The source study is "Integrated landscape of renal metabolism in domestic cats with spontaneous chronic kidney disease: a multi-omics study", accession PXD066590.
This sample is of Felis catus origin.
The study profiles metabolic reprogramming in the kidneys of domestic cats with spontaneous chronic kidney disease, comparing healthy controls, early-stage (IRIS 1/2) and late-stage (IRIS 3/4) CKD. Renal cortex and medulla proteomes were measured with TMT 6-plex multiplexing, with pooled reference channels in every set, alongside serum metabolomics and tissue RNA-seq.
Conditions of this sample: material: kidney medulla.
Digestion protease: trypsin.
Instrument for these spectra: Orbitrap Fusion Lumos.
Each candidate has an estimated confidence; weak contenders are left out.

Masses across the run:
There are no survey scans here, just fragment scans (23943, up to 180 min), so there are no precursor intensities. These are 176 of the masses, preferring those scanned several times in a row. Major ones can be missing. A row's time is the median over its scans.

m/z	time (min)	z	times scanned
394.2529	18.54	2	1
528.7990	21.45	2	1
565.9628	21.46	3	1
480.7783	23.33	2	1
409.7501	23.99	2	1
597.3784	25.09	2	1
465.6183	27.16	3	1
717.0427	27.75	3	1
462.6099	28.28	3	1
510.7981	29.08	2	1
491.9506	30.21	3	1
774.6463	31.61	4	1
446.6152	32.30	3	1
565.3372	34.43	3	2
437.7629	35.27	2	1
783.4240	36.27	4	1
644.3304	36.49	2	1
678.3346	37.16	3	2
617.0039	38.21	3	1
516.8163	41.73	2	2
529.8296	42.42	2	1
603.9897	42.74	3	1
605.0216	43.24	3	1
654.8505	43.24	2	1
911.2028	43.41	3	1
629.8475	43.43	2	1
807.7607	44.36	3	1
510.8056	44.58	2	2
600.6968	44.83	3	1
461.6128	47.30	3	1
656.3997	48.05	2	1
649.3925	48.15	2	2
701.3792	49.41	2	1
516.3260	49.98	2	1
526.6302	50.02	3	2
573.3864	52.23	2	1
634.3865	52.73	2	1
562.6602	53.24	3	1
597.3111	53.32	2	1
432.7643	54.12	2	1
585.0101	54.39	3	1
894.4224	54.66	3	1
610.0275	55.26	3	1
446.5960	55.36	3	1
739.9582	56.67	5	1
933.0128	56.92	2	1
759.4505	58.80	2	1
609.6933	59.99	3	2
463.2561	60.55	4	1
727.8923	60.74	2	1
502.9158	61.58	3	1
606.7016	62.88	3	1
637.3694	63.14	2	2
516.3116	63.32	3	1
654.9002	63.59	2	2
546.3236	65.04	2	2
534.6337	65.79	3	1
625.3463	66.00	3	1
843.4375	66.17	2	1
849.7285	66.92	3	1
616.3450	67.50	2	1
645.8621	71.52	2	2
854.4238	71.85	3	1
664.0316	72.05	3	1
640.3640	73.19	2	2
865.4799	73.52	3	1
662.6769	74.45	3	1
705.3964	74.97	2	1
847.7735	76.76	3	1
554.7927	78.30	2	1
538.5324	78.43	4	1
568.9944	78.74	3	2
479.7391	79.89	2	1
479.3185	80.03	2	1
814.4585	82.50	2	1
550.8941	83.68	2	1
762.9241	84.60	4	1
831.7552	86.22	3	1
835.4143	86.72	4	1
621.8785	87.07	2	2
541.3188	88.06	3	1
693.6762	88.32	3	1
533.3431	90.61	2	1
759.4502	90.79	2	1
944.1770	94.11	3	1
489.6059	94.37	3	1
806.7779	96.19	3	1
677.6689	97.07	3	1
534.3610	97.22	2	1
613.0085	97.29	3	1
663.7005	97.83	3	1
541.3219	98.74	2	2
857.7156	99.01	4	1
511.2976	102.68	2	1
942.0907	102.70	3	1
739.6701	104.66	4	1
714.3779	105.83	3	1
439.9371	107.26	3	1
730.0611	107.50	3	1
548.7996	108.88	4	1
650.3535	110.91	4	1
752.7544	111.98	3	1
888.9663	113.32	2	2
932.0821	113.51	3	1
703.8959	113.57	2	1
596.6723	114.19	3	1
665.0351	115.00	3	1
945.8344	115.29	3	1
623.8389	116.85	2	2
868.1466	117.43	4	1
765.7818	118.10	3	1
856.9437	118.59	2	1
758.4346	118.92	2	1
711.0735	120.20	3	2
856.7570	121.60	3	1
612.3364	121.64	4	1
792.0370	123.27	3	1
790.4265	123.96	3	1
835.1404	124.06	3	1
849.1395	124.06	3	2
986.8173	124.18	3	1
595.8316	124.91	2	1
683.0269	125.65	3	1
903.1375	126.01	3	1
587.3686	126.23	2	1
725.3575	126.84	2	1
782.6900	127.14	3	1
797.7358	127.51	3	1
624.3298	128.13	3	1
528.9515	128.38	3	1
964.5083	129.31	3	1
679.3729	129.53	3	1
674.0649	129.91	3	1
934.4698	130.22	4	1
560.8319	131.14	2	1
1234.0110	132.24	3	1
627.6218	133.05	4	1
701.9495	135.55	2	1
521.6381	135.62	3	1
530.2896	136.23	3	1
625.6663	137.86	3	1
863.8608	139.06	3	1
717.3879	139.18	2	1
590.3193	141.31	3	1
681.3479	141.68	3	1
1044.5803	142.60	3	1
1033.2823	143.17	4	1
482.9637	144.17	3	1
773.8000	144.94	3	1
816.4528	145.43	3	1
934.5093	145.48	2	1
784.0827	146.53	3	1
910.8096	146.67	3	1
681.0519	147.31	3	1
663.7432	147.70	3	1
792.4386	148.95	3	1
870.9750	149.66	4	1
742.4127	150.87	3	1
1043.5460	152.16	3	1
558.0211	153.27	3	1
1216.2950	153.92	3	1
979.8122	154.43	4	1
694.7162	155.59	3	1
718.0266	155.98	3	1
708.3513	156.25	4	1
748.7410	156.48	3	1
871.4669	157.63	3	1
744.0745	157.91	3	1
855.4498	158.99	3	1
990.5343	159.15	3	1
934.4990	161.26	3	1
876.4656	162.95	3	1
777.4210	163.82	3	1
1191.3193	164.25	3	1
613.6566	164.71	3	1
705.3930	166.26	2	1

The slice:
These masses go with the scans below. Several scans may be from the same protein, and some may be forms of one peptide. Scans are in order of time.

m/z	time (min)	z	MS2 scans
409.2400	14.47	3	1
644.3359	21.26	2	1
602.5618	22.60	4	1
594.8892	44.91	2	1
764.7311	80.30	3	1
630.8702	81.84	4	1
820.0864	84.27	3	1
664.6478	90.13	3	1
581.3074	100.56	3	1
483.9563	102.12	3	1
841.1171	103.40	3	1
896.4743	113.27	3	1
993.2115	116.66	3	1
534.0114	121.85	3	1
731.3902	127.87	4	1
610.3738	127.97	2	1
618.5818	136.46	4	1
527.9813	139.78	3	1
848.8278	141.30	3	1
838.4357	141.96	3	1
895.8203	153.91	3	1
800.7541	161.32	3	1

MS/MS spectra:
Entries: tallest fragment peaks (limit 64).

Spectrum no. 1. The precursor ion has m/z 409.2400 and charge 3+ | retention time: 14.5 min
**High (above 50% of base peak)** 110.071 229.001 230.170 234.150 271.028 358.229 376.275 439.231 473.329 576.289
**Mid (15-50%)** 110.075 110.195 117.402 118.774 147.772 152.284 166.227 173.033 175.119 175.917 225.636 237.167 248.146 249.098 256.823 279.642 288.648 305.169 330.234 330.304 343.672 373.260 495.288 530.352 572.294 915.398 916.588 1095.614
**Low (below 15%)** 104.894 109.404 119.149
Assigned peaks: {"imm H": 110.07, "whole tag": 230.17, "y2++": 237.17, "b2++": 248.15, "b3++": 305.17, "a1": 330.23, "b1": 358.23, "y1": 376.28, "y2": 473.33, "b2": 495.29, "y3": 530.35}
First choice: [+229.1629]-QHNSGPK[+229.1629] - 0.99
Protein: Succinate--CoA ligase [ADP/GDP-forming] subunit alpha, mitochondrial (SUCLG1, A0ABI7VZX1)

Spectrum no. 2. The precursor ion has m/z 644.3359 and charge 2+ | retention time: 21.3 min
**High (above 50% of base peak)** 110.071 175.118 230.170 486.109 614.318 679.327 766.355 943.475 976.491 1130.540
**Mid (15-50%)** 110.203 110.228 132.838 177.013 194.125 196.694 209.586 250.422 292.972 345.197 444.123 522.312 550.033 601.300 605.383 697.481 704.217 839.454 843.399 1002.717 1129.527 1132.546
Assigned peaks: {"imm H": 110.07, "y1": 175.12, "whole tag": 230.17, "b1": 345.20, "y4": 522.31, "b4": 679.33, "b5": 766.36, "y8": 943.48, "b7": 976.49}
First choice: [+229.1629]-DYGNSPLHR - 0.99
Protein: Polypyrimidine tract-binding protein 1 (PTBP1, A0ABI8A5M5)

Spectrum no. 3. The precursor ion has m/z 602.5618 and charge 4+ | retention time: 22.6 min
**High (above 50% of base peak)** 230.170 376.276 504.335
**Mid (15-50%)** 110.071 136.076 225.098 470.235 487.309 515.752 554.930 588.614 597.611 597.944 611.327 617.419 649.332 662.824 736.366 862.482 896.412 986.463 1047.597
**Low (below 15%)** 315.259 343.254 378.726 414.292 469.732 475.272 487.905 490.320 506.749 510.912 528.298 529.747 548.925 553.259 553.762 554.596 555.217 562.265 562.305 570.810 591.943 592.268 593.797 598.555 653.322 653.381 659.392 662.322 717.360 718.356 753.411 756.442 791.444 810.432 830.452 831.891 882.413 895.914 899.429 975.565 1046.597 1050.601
Assigned peaks: {"imm H": 110.07, "imm Y": 136.08, "internal-SH": 225.10, "whole tag": 230.17, "y1": 376.28, "b3": 475.27, "y2-NH3": 487.31, "y2": 504.34, "b9-H2O++": 553.26, "b9-H2O++ isotope": 553.76, "b14+++": 554.60, "b9++": 562.27, "b4": 562.31, "b15+++": 597.61, "b15+++ isotope": 597.94, "y3": 617.42, "b5": 649.33, "b11-H2O++": 653.32, "b11++": 662.32, "b6-H2O": 718.36, "b6": 736.37, "b15++": 895.91, "b7": 899.43, "b8": 986.46}
First choice: [+229.1629]-SSASSSYSHISHSNEIQK[+229.1629] - 0.99
Protein: Complement component C7 (C7, A0ABI7YWA4)

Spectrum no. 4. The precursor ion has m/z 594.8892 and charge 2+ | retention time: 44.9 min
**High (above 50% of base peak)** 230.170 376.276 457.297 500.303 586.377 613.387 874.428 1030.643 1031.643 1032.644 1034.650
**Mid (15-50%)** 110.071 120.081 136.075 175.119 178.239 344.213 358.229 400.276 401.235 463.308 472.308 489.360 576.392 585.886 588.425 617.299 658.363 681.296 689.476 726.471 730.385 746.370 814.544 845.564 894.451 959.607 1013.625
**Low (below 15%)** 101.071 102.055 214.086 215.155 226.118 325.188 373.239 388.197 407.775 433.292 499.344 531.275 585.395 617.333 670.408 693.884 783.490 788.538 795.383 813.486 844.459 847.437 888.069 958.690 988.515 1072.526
Assigned peaks: {"whole tag": 230.17, "b1": 344.21, "a2": 373.24, "y1": 376.28, "b2": 401.24, "y2": 463.31, "a3": 472.31, "b3": 500.30, "y3": 576.39, "a4": 585.40, "prec-H2O++": 585.89, "prec-NH3++": 586.38, "b4": 613.39, "y4": 689.48, "b5": 726.47, "y5": 788.54, "y6": 845.56}
First choice: [+229.1629]-NGVILSK[+229.1629] - 0.98
Protein: Transgelin (TAGLN, A0ABI8ADB1)

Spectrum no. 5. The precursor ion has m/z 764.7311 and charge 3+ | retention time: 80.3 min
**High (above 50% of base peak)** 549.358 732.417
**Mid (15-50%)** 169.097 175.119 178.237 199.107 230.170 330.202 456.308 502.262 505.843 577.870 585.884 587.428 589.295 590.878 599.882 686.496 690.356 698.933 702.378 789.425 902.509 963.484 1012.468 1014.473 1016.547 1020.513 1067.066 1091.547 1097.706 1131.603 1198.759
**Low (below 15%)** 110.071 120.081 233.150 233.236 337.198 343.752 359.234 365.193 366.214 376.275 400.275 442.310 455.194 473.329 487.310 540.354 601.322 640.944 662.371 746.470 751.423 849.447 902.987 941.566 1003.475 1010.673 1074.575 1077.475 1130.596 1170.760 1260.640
Assigned peaks: {"imm H": 110.07, "imm F": 120.08, "y1": 175.12, "a4": 337.20, "b4": 365.19, "y4": 502.26, "y5": 589.30, "b12++": 601.32, "b7": 690.36, "y6": 702.38, "b8": 789.43, "y7": 849.45, "b9": 902.51, "y8": 963.48, "y9-NH3": 1003.48, "b10": 1016.55, "y9": 1020.51, "y10": 1091.55, "b11": 1130.60}
First choice: VAGHPDIVINNAAGNFISPTER - 0.99
Protein: 2,4-dienoyl-CoA reductase 1 (NADK, A0ABI7YMC4)

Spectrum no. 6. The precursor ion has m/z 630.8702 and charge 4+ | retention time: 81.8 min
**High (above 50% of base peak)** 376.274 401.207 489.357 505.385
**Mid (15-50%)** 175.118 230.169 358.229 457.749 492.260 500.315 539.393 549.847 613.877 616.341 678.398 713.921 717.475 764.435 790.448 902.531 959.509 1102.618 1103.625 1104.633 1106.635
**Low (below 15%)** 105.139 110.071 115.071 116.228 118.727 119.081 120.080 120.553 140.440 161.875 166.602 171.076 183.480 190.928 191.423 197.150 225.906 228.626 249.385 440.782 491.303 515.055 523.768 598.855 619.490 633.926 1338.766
Assigned peaks: {"whole tag": 230.17, "y1": 376.27, "y2": 489.36, "b5-H2O++": 491.30, "b5++": 500.32, "b6++": 549.85, "b7++": 613.88, "b8++": 678.40, "b9++": 713.92, "y4": 717.48, "b10++": 764.44, "b14++": 959.51, "b8-NH3": 1338.77}
First choice: [+229.1629]-VK[+229.1629]EPSVQEATSTSDILK[+229.1629] picked at isotope +1 - 0.99
Protein: PWI domain-containing protein (SRRM1, A0ABI8ACI0)

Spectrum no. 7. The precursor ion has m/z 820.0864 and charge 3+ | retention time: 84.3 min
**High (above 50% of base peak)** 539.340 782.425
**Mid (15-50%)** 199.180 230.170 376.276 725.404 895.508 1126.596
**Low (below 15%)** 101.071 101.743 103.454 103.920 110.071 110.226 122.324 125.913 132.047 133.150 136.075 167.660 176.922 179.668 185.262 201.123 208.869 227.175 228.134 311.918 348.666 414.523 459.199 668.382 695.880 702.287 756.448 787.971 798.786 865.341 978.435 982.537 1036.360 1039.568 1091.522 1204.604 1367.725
Assigned peaks: {"imm Q": 101.07, "imm H": 110.07, "imm Y": 136.08, "a2": 199.18, "internal-SL": 201.12, "b2": 227.18, "internal-LGG": 228.13, "whole tag": 230.17, "y1": 376.28, "internal-YGTH": 459.20, "y2": 539.34, "y3": 668.38, "y4": 725.40, "y5": 782.43, "y6": 895.51, "y7": 982.54, "y8": 1039.57, "b9": 1091.52, "y9": 1126.60, "b10": 1204.60, "y11": 1367.73}
First choice: LIDQYGTHYLQSGSLGGEYK[+229.1629] - 0.99
Protein: Complement component C7 (C7, A0ABI7YWA4)

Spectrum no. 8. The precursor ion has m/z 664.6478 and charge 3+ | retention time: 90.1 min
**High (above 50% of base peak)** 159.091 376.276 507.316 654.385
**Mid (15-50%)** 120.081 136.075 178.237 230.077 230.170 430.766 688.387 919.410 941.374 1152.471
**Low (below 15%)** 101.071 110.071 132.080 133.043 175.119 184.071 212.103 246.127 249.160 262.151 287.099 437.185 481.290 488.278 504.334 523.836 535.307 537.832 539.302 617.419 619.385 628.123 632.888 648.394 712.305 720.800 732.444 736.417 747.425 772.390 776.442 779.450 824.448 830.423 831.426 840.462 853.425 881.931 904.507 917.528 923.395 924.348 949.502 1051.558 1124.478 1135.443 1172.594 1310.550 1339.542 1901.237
Assigned peaks: {"imm F": 120.08, "imm Y": 136.08, "imm W": 159.09, "internal-PN": 212.10, "b2": 230.08, "whole tag": 230.17, "b3": 287.10, "y1": 376.28, "y2": 507.32, "y3": 654.39, "y4": 840.46, "y11++": 853.43, "y12++": 881.93, "b8-NH3": 924.35, "b8": 941.37, "y6": 1051.56, "a10": 1124.48, "b10-NH3": 1135.44, "b10": 1152.47}
First choice: NDGYYRGDPNWFMK[+229.1629] - 0.99
Protein: Transgelin (TAGLN, A0ABI8ADB1)

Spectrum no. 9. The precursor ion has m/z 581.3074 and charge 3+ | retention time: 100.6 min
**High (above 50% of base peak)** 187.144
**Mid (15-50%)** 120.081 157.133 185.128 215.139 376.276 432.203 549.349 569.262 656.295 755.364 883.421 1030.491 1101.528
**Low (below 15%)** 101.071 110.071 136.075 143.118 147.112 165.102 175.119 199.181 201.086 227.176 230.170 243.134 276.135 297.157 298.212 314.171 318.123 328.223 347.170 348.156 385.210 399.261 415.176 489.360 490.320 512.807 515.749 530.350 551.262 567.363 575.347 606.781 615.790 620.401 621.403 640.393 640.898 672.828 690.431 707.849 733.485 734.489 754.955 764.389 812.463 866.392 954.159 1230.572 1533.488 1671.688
Assigned peaks: {"imm Q": 101.07, "imm H": 110.07, "imm F": 120.08, "internal-LA-CO": 157.13, "y1": 175.12, "internal-LA": 185.13, "a2": 187.14, "internal-LL-CO": 199.18, "internal-EA": 201.09, "b2": 215.14, "internal-LL": 227.18, "internal-LE": 243.13, "internal-FQ": 276.14, "internal-LLA": 298.21, "internal-ALE": 314.17, "y2-NH3": 318.12, "b3": 328.22, "internal-AFQ": 347.17, "internal-EAF": 348.16, "internal-ALEA": 385.21, "b4": 399.26, "y3-NH3": 415.18, "y3": 432.20, "y8++": 515.75, "y9++": 551.26, "y4": 569.26, "y10-H2O++": 606.78, "y10++": 615.79, "y5": 656.30, "y12++": 707.85, "y6": 755.36, "y13++": 764.39, "y7-NH3": 866.39, "y7": 883.42, "y8": 1030.49, "y9": 1101.53, "y10": 1230.57}
First choice: TLLALEAFQVSHPC[+57.0215]R - 0.99
Protein: maleylacetoacetate isomerase (GSTZ1, A0ABI7ZNH4)

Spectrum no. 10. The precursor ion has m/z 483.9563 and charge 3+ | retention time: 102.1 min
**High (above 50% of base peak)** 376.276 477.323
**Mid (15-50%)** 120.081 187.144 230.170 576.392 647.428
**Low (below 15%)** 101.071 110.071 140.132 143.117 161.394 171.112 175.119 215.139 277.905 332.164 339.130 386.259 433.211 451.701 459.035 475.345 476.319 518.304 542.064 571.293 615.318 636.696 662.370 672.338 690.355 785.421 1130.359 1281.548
Assigned peaks: {"internal-LG-CO": 143.12, "internal-LG": 171.11, "a2": 187.14, "b2": 215.14, "whole tag": 230.17, "internal-LM[+15.9949]A": 332.16, "y1": 376.28, "b4": 433.21, "y2": 477.32, "y3": 576.39, "y4": 647.43, "b7-H2O": 672.34, "b7": 690.36, "b8-H2O": 785.42}
First choice: TLM[+15.9949]ALGSLAVTK[+229.1629] - 0.99
Protein: Transgelin (TAGLN, A0ABI8ADB1)

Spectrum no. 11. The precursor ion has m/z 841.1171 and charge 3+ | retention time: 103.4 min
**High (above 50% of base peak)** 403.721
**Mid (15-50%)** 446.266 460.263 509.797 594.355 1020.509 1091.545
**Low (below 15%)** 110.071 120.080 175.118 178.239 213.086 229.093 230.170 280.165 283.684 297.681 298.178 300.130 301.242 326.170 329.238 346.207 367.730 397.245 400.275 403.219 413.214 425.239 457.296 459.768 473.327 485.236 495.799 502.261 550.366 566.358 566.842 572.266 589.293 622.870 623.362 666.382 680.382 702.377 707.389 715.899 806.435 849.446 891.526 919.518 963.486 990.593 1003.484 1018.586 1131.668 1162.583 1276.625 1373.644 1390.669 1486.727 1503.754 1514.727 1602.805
Relative to scan 5, this peptide measures about 229.16 Da heavier. Recurring here: that scan's y1, y4, y5, y6, y7, y8, y9 and y10. Shifted by that mass, divided by the ion's charge: that scan's b4 to 594.36, b7 to 919.52, b8 to 1018.59, b9 to 1131.67, b12++ to 715.90.
Assigned peaks: {"imm H": 110.07, "imm F": 120.08, "y1": 175.12, "internal-PD": 213.09, "internal-NN": 229.09, "whole tag": 230.17, "internal-ISP-H2O": 280.17, "b4++": 297.68, "internal-ISP": 298.18, "internal-NNA": 300.13, "a1": 301.24, "internal-PDI": 326.17, "b1": 329.24, "b5++": 346.21, "b2": 400.28, "b6++": 403.72, "internal-INNA": 413.21, "internal-PDIV": 425.24, "b3": 457.30, "b7++": 460.26, "y4-NH3": 485.24, "y4": 502.26, "b8++": 509.80, "a4": 566.36, "y5-NH3": 572.27, "y5": 589.29, "b4": 594.36, "b10++": 623.36, "b11++": 680.38, "y6": 702.38, "b12-NH3++": 707.39, "b12++": 715.90, "b6": 806.44, "y7": 849.45, "a7": 891.53, "b7": 919.52, "y8": 963.49, "a8": 990.59, "y9-NH3": 1003.48, "b8": 1018.59, "y9": 1020.51, "y10": 1091.55, "b9": 1131.67, "y11": 1162.58, "y12": 1276.63, "y13-NH3": 1373.64, "y13": 1390.67, "y14-NH3": 1486.73, "y14": 1503.75}
First choice: [+229.1629]-VAGHPDIVINNAAGNFISPTER - 0.99
Protein: 2,4-dienoyl-CoA reductase 1 (NADK, A0ABI7YMC4)

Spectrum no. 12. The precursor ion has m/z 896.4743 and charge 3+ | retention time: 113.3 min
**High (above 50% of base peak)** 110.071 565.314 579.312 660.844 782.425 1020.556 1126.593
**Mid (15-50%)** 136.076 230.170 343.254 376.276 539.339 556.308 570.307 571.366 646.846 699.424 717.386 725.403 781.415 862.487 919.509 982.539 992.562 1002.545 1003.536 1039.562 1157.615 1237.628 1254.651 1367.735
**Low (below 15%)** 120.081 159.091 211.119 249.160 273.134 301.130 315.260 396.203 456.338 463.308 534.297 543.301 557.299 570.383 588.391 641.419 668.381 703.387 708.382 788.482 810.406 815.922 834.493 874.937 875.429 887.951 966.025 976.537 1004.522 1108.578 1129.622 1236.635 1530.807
Against scan 7, the neutral mass is about 229.16 Da heavier. The peaks in common include that scan's y2, y3, y4, y5, y7, y8, y9 and y11. Moved by the same mass: that scan's b2 to 456.34.
Assigned peaks: {"imm H": 110.07, "imm Y": 136.08, "whole tag": 230.17, "internal-HY-CO": 273.13, "internal-HY": 301.13, "a1": 315.26, "b1": 343.25, "y1": 376.28, "b2": 456.34, "y2": 539.34, "b8-H2O++": 570.31, "b3": 571.37, "b8++": 579.31, "b9++": 660.84, "y3": 668.38, "b4": 699.42, "y4-NH3": 708.38, "b10++": 717.39, "y4": 725.40, "b11++": 781.42, "y5": 782.43, "b12-H2O++": 815.92, "a5": 834.49, "b5": 862.49, "b14-H2O++": 887.95, "b6": 919.51, "y7": 982.54, "a7": 992.56, "b7-H2O": 1002.55, "b7-NH3": 1003.54, "b7": 1020.56, "y8": 1039.56, "y9-H2O": 1108.58, "y9": 1126.59, "a8": 1129.62, "b8": 1157.62, "y10-H2O": 1236.64, "y10-NH3": 1237.63, "y10": 1254.65, "y11": 1367.74, "y12": 1530.81}
First choice: [+229.1629]-LIDQYGTHYLQSGSLGGEYK[+229.1629] - 0.99
Protein: Complement component C7 (C7, A0ABI7YWA4)

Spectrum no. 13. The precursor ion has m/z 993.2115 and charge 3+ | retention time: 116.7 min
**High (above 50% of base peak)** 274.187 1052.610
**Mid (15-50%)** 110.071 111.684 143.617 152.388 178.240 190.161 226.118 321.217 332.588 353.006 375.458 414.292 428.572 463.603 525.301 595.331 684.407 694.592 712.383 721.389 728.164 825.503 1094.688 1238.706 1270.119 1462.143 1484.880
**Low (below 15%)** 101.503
Assigned peaks: {"imm H": 110.07, "internal-PQ": 226.12, "y2": 274.19, "b2": 414.29, "b8++": 525.30, "b10-H2O++": 595.33, "y6": 684.41, "b12-H2O++": 712.38, "b12++": 721.39, "b6": 825.50, "y10": 1052.61, "y12": 1238.71}
First choice: [+229.1629]-AIPTVNHSGTFSPQASVPATVPVVDVR picked at isotope +2 - 0.90
Protein: protein kinase C (PKN2, A0ABI7YXM7)

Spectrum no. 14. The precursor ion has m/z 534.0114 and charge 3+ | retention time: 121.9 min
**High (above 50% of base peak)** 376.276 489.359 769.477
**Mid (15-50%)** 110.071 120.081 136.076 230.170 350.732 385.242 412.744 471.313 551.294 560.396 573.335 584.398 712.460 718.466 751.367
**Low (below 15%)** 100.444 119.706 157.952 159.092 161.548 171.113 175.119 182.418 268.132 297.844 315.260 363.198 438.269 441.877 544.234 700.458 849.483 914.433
Assigned peaks: {"internal-GL": 171.11, "whole tag": 230.17, "a1": 315.26, "y5-H2O++": 350.73, "y1": 376.28, "b2": 471.31, "y2": 489.36, "y3": 560.40, "b3": 584.40, "y5-H2O": 700.46, "b4": 712.46, "y5": 718.47, "b5": 769.48}
First choice: [+229.1629]-LQIQGLGTALK[+229.1629] - 0.99
Protein: ERO1-like protein alpha (ERO1A, A0ABI7WGJ7)

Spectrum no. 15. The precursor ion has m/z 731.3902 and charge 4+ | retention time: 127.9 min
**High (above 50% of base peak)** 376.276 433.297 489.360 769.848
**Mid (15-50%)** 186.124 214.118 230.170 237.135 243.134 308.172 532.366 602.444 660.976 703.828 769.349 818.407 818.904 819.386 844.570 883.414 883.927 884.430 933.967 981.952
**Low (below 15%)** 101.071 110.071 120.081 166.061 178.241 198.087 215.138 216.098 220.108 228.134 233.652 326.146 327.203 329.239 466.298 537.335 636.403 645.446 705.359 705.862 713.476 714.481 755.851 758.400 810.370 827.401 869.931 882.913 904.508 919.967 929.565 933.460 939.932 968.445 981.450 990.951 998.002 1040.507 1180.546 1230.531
Assigned peaks: {"imm Q": 101.07, "imm H": 110.07, "internal-NT-H2O": 198.09, "internal-LE-CO": 215.14, "internal-NT": 216.10, "internal-VQ": 228.13, "whole tag": 230.17, "b2": 237.14, "internal-LE": 243.13, "b3": 308.17, "y1": 376.28, "y2": 489.36, "y3": 602.44, "b12++": 703.83, "y4-H2O": 713.48, "b13++": 769.35, "b13++ isotope": 769.85, "y5": 844.57, "b15++": 882.91, "b16++": 939.93, "b17-H2O++": 981.45, "b17-NH3++": 981.95, "b10": 1180.55}
First choice: VHAVQC[+57.0215]DVRDPEMVQNTVLELIK[+229.1629] - 0.99
Protein: 2,4-dienoyl-CoA reductase 1 (NADK, A0ABI7YMC4)

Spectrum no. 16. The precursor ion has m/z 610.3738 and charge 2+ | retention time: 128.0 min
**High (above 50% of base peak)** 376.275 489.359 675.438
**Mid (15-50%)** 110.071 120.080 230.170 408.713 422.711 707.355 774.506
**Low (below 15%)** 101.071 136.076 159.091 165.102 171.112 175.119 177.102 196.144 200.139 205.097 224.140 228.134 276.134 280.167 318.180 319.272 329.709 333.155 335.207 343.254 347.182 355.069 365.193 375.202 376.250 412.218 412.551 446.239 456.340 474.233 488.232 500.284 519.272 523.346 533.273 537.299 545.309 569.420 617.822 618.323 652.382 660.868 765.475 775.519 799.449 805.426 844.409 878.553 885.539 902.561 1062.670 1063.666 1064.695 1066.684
Assigned peaks: {"imm Q": 101.07, "imm F": 120.08, "imm W": 159.09, "b2": 171.11, "internal-GF-CO": 177.10, "internal-QV-CO": 200.14, "internal-GF": 205.10, "internal-QV": 228.13, "whole tag": 230.17, "internal-FQ": 276.13, "b3": 318.18, "internal-GFQ": 333.16, "internal-FQV": 375.20, "y1": 376.28, "b4": 446.24, "y2": 489.36, "b5": 545.31, "y3": 675.44, "y4": 774.51, "y5-NH3": 885.54, "y5": 902.56}
First choice: LGFQVWLK[+229.1629] - 0.99
Protein: Transgelin (TAGLN, A0ABI8ADB1)

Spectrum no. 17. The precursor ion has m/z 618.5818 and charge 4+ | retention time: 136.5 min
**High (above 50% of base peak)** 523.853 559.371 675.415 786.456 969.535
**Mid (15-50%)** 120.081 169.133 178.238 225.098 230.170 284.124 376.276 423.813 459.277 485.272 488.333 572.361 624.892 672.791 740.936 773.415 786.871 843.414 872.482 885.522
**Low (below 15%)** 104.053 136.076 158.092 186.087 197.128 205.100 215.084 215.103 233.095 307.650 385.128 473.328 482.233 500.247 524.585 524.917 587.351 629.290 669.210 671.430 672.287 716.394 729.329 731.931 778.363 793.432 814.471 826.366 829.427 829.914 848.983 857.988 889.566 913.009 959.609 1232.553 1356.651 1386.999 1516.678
Assigned peaks: {"imm M": 104.05, "imm F": 120.08, "a2": 158.09, "b2": 186.09, "whole tag": 230.17, "y1": 376.28, "y3++": 423.81, "b5-H2O": 482.23, "y4++": 488.33, "b5": 500.25, "y5++": 523.85, "y6++": 559.37, "y7++": 624.89, "b6": 629.29, "internal-AEIK[+229.1629]": 671.43, "y8++": 675.42, "y9-H2O++": 731.93, "y9++": 740.94, "y10++": 814.47, "b8-H2O": 826.37, "y11-H2O++": 848.98, "y11++": 857.99, "y12-H2O++": 913.01}
First choice: NATNVEQSFMTMAAEIK[+229.1629]K[+229.1629] - 0.99
Protein: small monomeric GTPase (RAB1A, A0ABI7ZMN3)

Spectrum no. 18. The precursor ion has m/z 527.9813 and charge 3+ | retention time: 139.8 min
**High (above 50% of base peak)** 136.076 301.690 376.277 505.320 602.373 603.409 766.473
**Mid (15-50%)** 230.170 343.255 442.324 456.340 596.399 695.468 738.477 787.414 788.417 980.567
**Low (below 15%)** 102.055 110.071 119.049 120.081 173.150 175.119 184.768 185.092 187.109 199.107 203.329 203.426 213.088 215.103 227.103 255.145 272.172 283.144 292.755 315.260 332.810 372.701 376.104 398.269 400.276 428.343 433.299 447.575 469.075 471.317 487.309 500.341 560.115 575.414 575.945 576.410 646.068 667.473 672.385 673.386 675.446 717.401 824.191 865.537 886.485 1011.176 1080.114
Assigned peaks: {"imm E": 102.06, "imm F": 120.08, "imm Y": 136.08, "internal-DP-CO": 185.09, "internal-VD-CO": 187.11, "internal-PE-CO": 199.11, "internal-DP": 213.09, "internal-VD": 215.10, "internal-PE": 227.10, "whole tag": 230.17, "y3++": 301.69, "a1": 315.26, "b1": 343.26, "y1": 376.28, "a2": 428.34, "b2": 456.34, "y2-H2O": 487.31, "y2": 505.32, "a3": 575.41, "y3": 602.37, "b3": 603.41, "y4": 717.40, "a4": 738.48, "b4": 766.47, "b5": 865.54, "b6": 980.57}
First choice: [+229.1629]-ILFYVDPEK[+229.1629] - 0.99
Protein: Complement component C7 (C7, A0ABI7YWA4)

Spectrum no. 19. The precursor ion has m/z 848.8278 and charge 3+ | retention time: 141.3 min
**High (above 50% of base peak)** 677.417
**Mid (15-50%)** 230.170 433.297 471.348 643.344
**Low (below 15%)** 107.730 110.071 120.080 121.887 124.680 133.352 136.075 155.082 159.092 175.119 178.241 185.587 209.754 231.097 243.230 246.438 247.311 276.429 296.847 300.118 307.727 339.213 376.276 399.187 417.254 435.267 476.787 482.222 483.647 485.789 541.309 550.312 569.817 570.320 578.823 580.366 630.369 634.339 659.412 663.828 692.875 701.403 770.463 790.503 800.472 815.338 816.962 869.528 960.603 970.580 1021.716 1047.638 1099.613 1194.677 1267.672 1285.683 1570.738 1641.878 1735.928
Assigned peaks: {"imm F": 120.08, "whole tag": 230.17, "internal-TE": 231.10, "internal-PSD": 300.12, "y4++": 339.21, "y1": 376.28, "internal-PSDV": 399.19, "y2": 433.30, "b6++": 435.27, "b2": 471.35, "b7-H2O++": 476.79, "b7++": 485.79, "b8-H2O++": 541.31, "b8++": 550.31, "b9-H2O++": 569.82, "b9-H2O++ isotope": 570.32, "b9++": 578.82, "y3": 580.37, "b10-H2O++": 634.34, "b10++": 643.34, "y4": 677.42, "b11++": 692.88, "b5": 770.46, "y5": 790.50, "b6": 869.53, "y7": 960.60, "b7": 970.58, "y8": 1047.64, "b8": 1099.61, "b10-H2O": 1267.67, "b10": 1285.68}
First choice: K[+229.1629]LPSDVTEGEVISLGLPFGK[+229.1629] - 0.85; or [+229.1629]-KLPSDVTEGEVISLGLPFGK[+229.1629] - 0.15
Protein: Polypyrimidine tract-binding protein 1 (PTBP1, A0ABI8A5M5)

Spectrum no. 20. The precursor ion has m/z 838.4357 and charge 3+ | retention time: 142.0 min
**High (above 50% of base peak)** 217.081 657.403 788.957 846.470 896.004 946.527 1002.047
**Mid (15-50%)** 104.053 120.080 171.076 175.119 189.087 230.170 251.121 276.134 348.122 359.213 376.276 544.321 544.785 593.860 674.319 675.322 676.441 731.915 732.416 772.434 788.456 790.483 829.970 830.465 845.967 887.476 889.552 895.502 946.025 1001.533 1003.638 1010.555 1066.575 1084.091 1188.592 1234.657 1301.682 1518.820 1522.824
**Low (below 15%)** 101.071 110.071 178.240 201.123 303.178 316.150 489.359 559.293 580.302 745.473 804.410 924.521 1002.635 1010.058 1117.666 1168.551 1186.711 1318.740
Assigned peaks: {"imm Q": 101.07, "imm M": 104.05, "imm F": 120.08, "y1": 175.12, "a2": 189.09, "b2": 217.08, "whole tag": 230.17, "y2": 303.18, "internal-TVD": 316.15, "b3": 348.12, "y5": 544.32, "y9++": 593.86, "y6": 657.40, "y11++": 731.92, "y11++ isotope": 732.42, "y7": 772.43, "y12++": 788.46, "y12++ isotope": 788.96, "y13++": 845.97, "y14++": 895.50, "y15++": 946.03, "y16-NH3++": 1001.53, "y16++": 1010.06, "y16++ isotope": 1010.56, "y9": 1186.71}
First choice: TDMFQTVDLFEGK[+229.1629]DLAAVQR - 0.99
Protein: Transgelin (TAGLN, A0ABI8ADB1)

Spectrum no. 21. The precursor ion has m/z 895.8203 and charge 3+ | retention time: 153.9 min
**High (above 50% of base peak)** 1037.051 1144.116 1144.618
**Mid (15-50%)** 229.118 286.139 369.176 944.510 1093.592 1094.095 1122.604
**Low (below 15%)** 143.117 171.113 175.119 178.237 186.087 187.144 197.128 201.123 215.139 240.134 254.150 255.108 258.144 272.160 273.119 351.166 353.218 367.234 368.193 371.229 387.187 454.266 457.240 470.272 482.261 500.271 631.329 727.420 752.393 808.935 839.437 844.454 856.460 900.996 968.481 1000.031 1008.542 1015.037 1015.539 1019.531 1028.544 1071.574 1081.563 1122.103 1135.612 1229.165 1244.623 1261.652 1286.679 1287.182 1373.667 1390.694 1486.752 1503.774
Assigned peaks: {"internal-GI-CO": 143.12, "internal-GI": 171.11, "y1": 175.12, "internal-GQ": 186.09, "internal-IT-CO": 187.14, "internal-IT-H2O": 197.13, "a2": 201.12, "internal-IT": 215.14, "b2": 229.12, "internal-GIT-H2O": 254.15, "internal-GQS-H2O": 255.11, "a3": 258.14, "internal-GIT": 272.16, "internal-GQS": 273.12, "b3": 286.14, "internal-DGIT": 387.19, "y4": 470.27, "b5-H2O": 482.26, "b5": 500.27, "y10++": 631.33, "y6": 727.42, "y12++": 752.39, "y13++": 808.94, "y7-NH3": 839.44, "y14++": 844.45, "y7": 856.46, "y15++": 901.00, "y16++": 944.51, "y8-NH3": 968.48, "y17-NH3++": 1000.03, "y17++": 1008.54, "y18-NH3++": 1028.54, "y18++": 1037.05, "y9-NH3": 1081.56, "y19++": 1093.59, "y19++ isotope": 1094.10, "y20-NH3++": 1135.61, "y20++": 1144.12, "y20++ isotope": 1144.62, "y22++": 1229.17, "y10-NH3": 1244.62, "y10": 1261.65, "y23++": 1286.68, "y23++ isotope": 1287.18, "y11-NH3": 1373.67, "y11": 1390.69, "y12-NH3": 1486.75, "y12": 1503.77}
First choice: IDGITIGQSLAIIEYLEETRPTPR - 0.99
Protein: maleylacetoacetate isomerase (GSTZ1, A0ABI7ZNH4)

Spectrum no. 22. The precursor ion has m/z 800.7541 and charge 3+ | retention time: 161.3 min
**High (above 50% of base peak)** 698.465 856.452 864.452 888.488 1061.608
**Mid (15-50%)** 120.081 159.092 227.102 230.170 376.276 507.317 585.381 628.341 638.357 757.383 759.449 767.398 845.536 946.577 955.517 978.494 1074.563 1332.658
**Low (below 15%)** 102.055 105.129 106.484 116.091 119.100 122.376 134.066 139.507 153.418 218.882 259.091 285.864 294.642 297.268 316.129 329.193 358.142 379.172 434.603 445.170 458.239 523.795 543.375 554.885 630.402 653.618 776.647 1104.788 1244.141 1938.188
Assigned peaks: {"imm E": 102.06, "imm W": 159.09, "whole tag": 230.17, "y3": 329.19, "internal-EEW": 445.17, "y4": 458.24, "b3": 543.38, "y6": 628.34, "b4": 630.40, "y7": 757.38, "b5": 759.45, "y8": 856.45, "b6": 888.49, "y9": 955.52, "b7": 1074.56, "b9": 1332.66}
First choice: [+229.1629]-VTLSEEWEELVVEGLEGPR - 0.99
Protein: Paralemmin 3 (PALM3, A0ABI8ASW0)
Likely also present: [+229.1629]-LLELFTDLSC[+57.0215]NPEMMK[+229.1629] (3+, m/z 800.42): y1 376.28, y2 507.32, b3 585.38, y3 638.36, b4 698.47, y4 767.40, b5 845.54, y5 864.45, b6 946.58, y6 978.49, b7 1061.61

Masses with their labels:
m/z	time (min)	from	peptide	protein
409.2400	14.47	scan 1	[+229.1629]-QHNSGPK[+229.1629]	SUCLG1
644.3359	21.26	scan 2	[+229.1629]-DYGNSPLHR	PTBP1
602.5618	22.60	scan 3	[+229.1629]-SSASSSYSHISHSNEIQK[+229.1629]	Complement component C7 (A0ABI7YWA4)
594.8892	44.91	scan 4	[+229.1629]-NGVILSK[+229.1629]	TAGLN
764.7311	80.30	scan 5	VAGHPDIVINNAAGNFISPTER	NADK
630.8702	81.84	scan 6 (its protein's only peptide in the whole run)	[+229.1629]-VK[+229.1629]EPSVQEATSTSDILK[+229.1629] picked at isotope +1	SRRM1 (rests on one peptide)
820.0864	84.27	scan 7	LIDQYGTHYLQSGSLGGEYK[+229.1629]	Complement component C7 (A0ABI7YWA4)
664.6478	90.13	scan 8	NDGYYRGDPNWFMK[+229.1629]	TAGLN
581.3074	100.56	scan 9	TLLALEAFQVSHPC[+57.0215]R	GSTZ1
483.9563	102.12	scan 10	TLM[+15.9949]ALGSLAVTK[+229.1629]	TAGLN
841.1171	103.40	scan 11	[+229.1629]-VAGHPDIVINNAAGNFISPTER	NADK
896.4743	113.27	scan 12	[+229.1629]-LIDQYGTHYLQSGSLGGEYK[+229.1629]	Complement component C7 (A0ABI7YWA4)
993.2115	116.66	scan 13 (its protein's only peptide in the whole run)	[+229.1629]-AIPTVNHSGTFSPQASVPATVPVVDVR picked at isotope +2	PKN2 (rests on one peptide)
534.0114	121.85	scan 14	[+229.1629]-LQIQGLGTALK[+229.1629]	ERO1A
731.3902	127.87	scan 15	VHAVQC[+57.0215]DVRDPEMVQNTVLELIK[+229.1629]	NADK
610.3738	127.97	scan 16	LGFQVWLK[+229.1629]	TAGLN
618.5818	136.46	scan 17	NATNVEQSFMTMAAEIK[+229.1629]K[+229.1629]	RAB1A
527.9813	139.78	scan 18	[+229.1629]-ILFYVDPEK[+229.1629]	Complement component C7 (A0ABI7YWA4)
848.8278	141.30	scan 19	K[+229.1629]LPSDVTEGEVISLGLPFGK[+229.1629] (site uncertain)	PTBP1
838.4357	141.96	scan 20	TDMFQTVDLFEGK[+229.1629]DLAAVQR	TAGLN
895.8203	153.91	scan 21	IDGITIGQSLAIIEYLEETRPTPR	GSTZ1
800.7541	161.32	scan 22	[+229.1629]-VTLSEEWEELVVEGLEGPR	PALM3

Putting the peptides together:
- Scans 2 and 19: 2 peptides of Polypyrimidine tract-binding protein 1 (PTBP1, A0ABI8A5M5). These scans cover residues 65-84 and 455-463 of its 557 residues.
- Scans 3, 7, 12 and 18: 3 peptides of Complement component C7 (C7, A0ABI7YWA4). These scans cover residues 248-265 and 316-344 of its 893 residues.
- Scans 4, 8, 10, 16 and 20: 5 peptides of Transgelin (TAGLN, A0ABI8ADB1). These scans cover residues 79-93 and 138-183 of its 230 residues.
- Scans 5, 11 and 15: 2 peptides of 2,4-dienoyl-CoA reductase 1 (NADK, A0ABI7YMC4). These scans cover residues 308-352 of its 532 residues.
- Scans 9 and 21: 2 peptides of maleylacetoacetate isomerase (GSTZ1, A0ABI7ZNH4). These scans cover residues 65-88 and 193-207 of its 217 residues.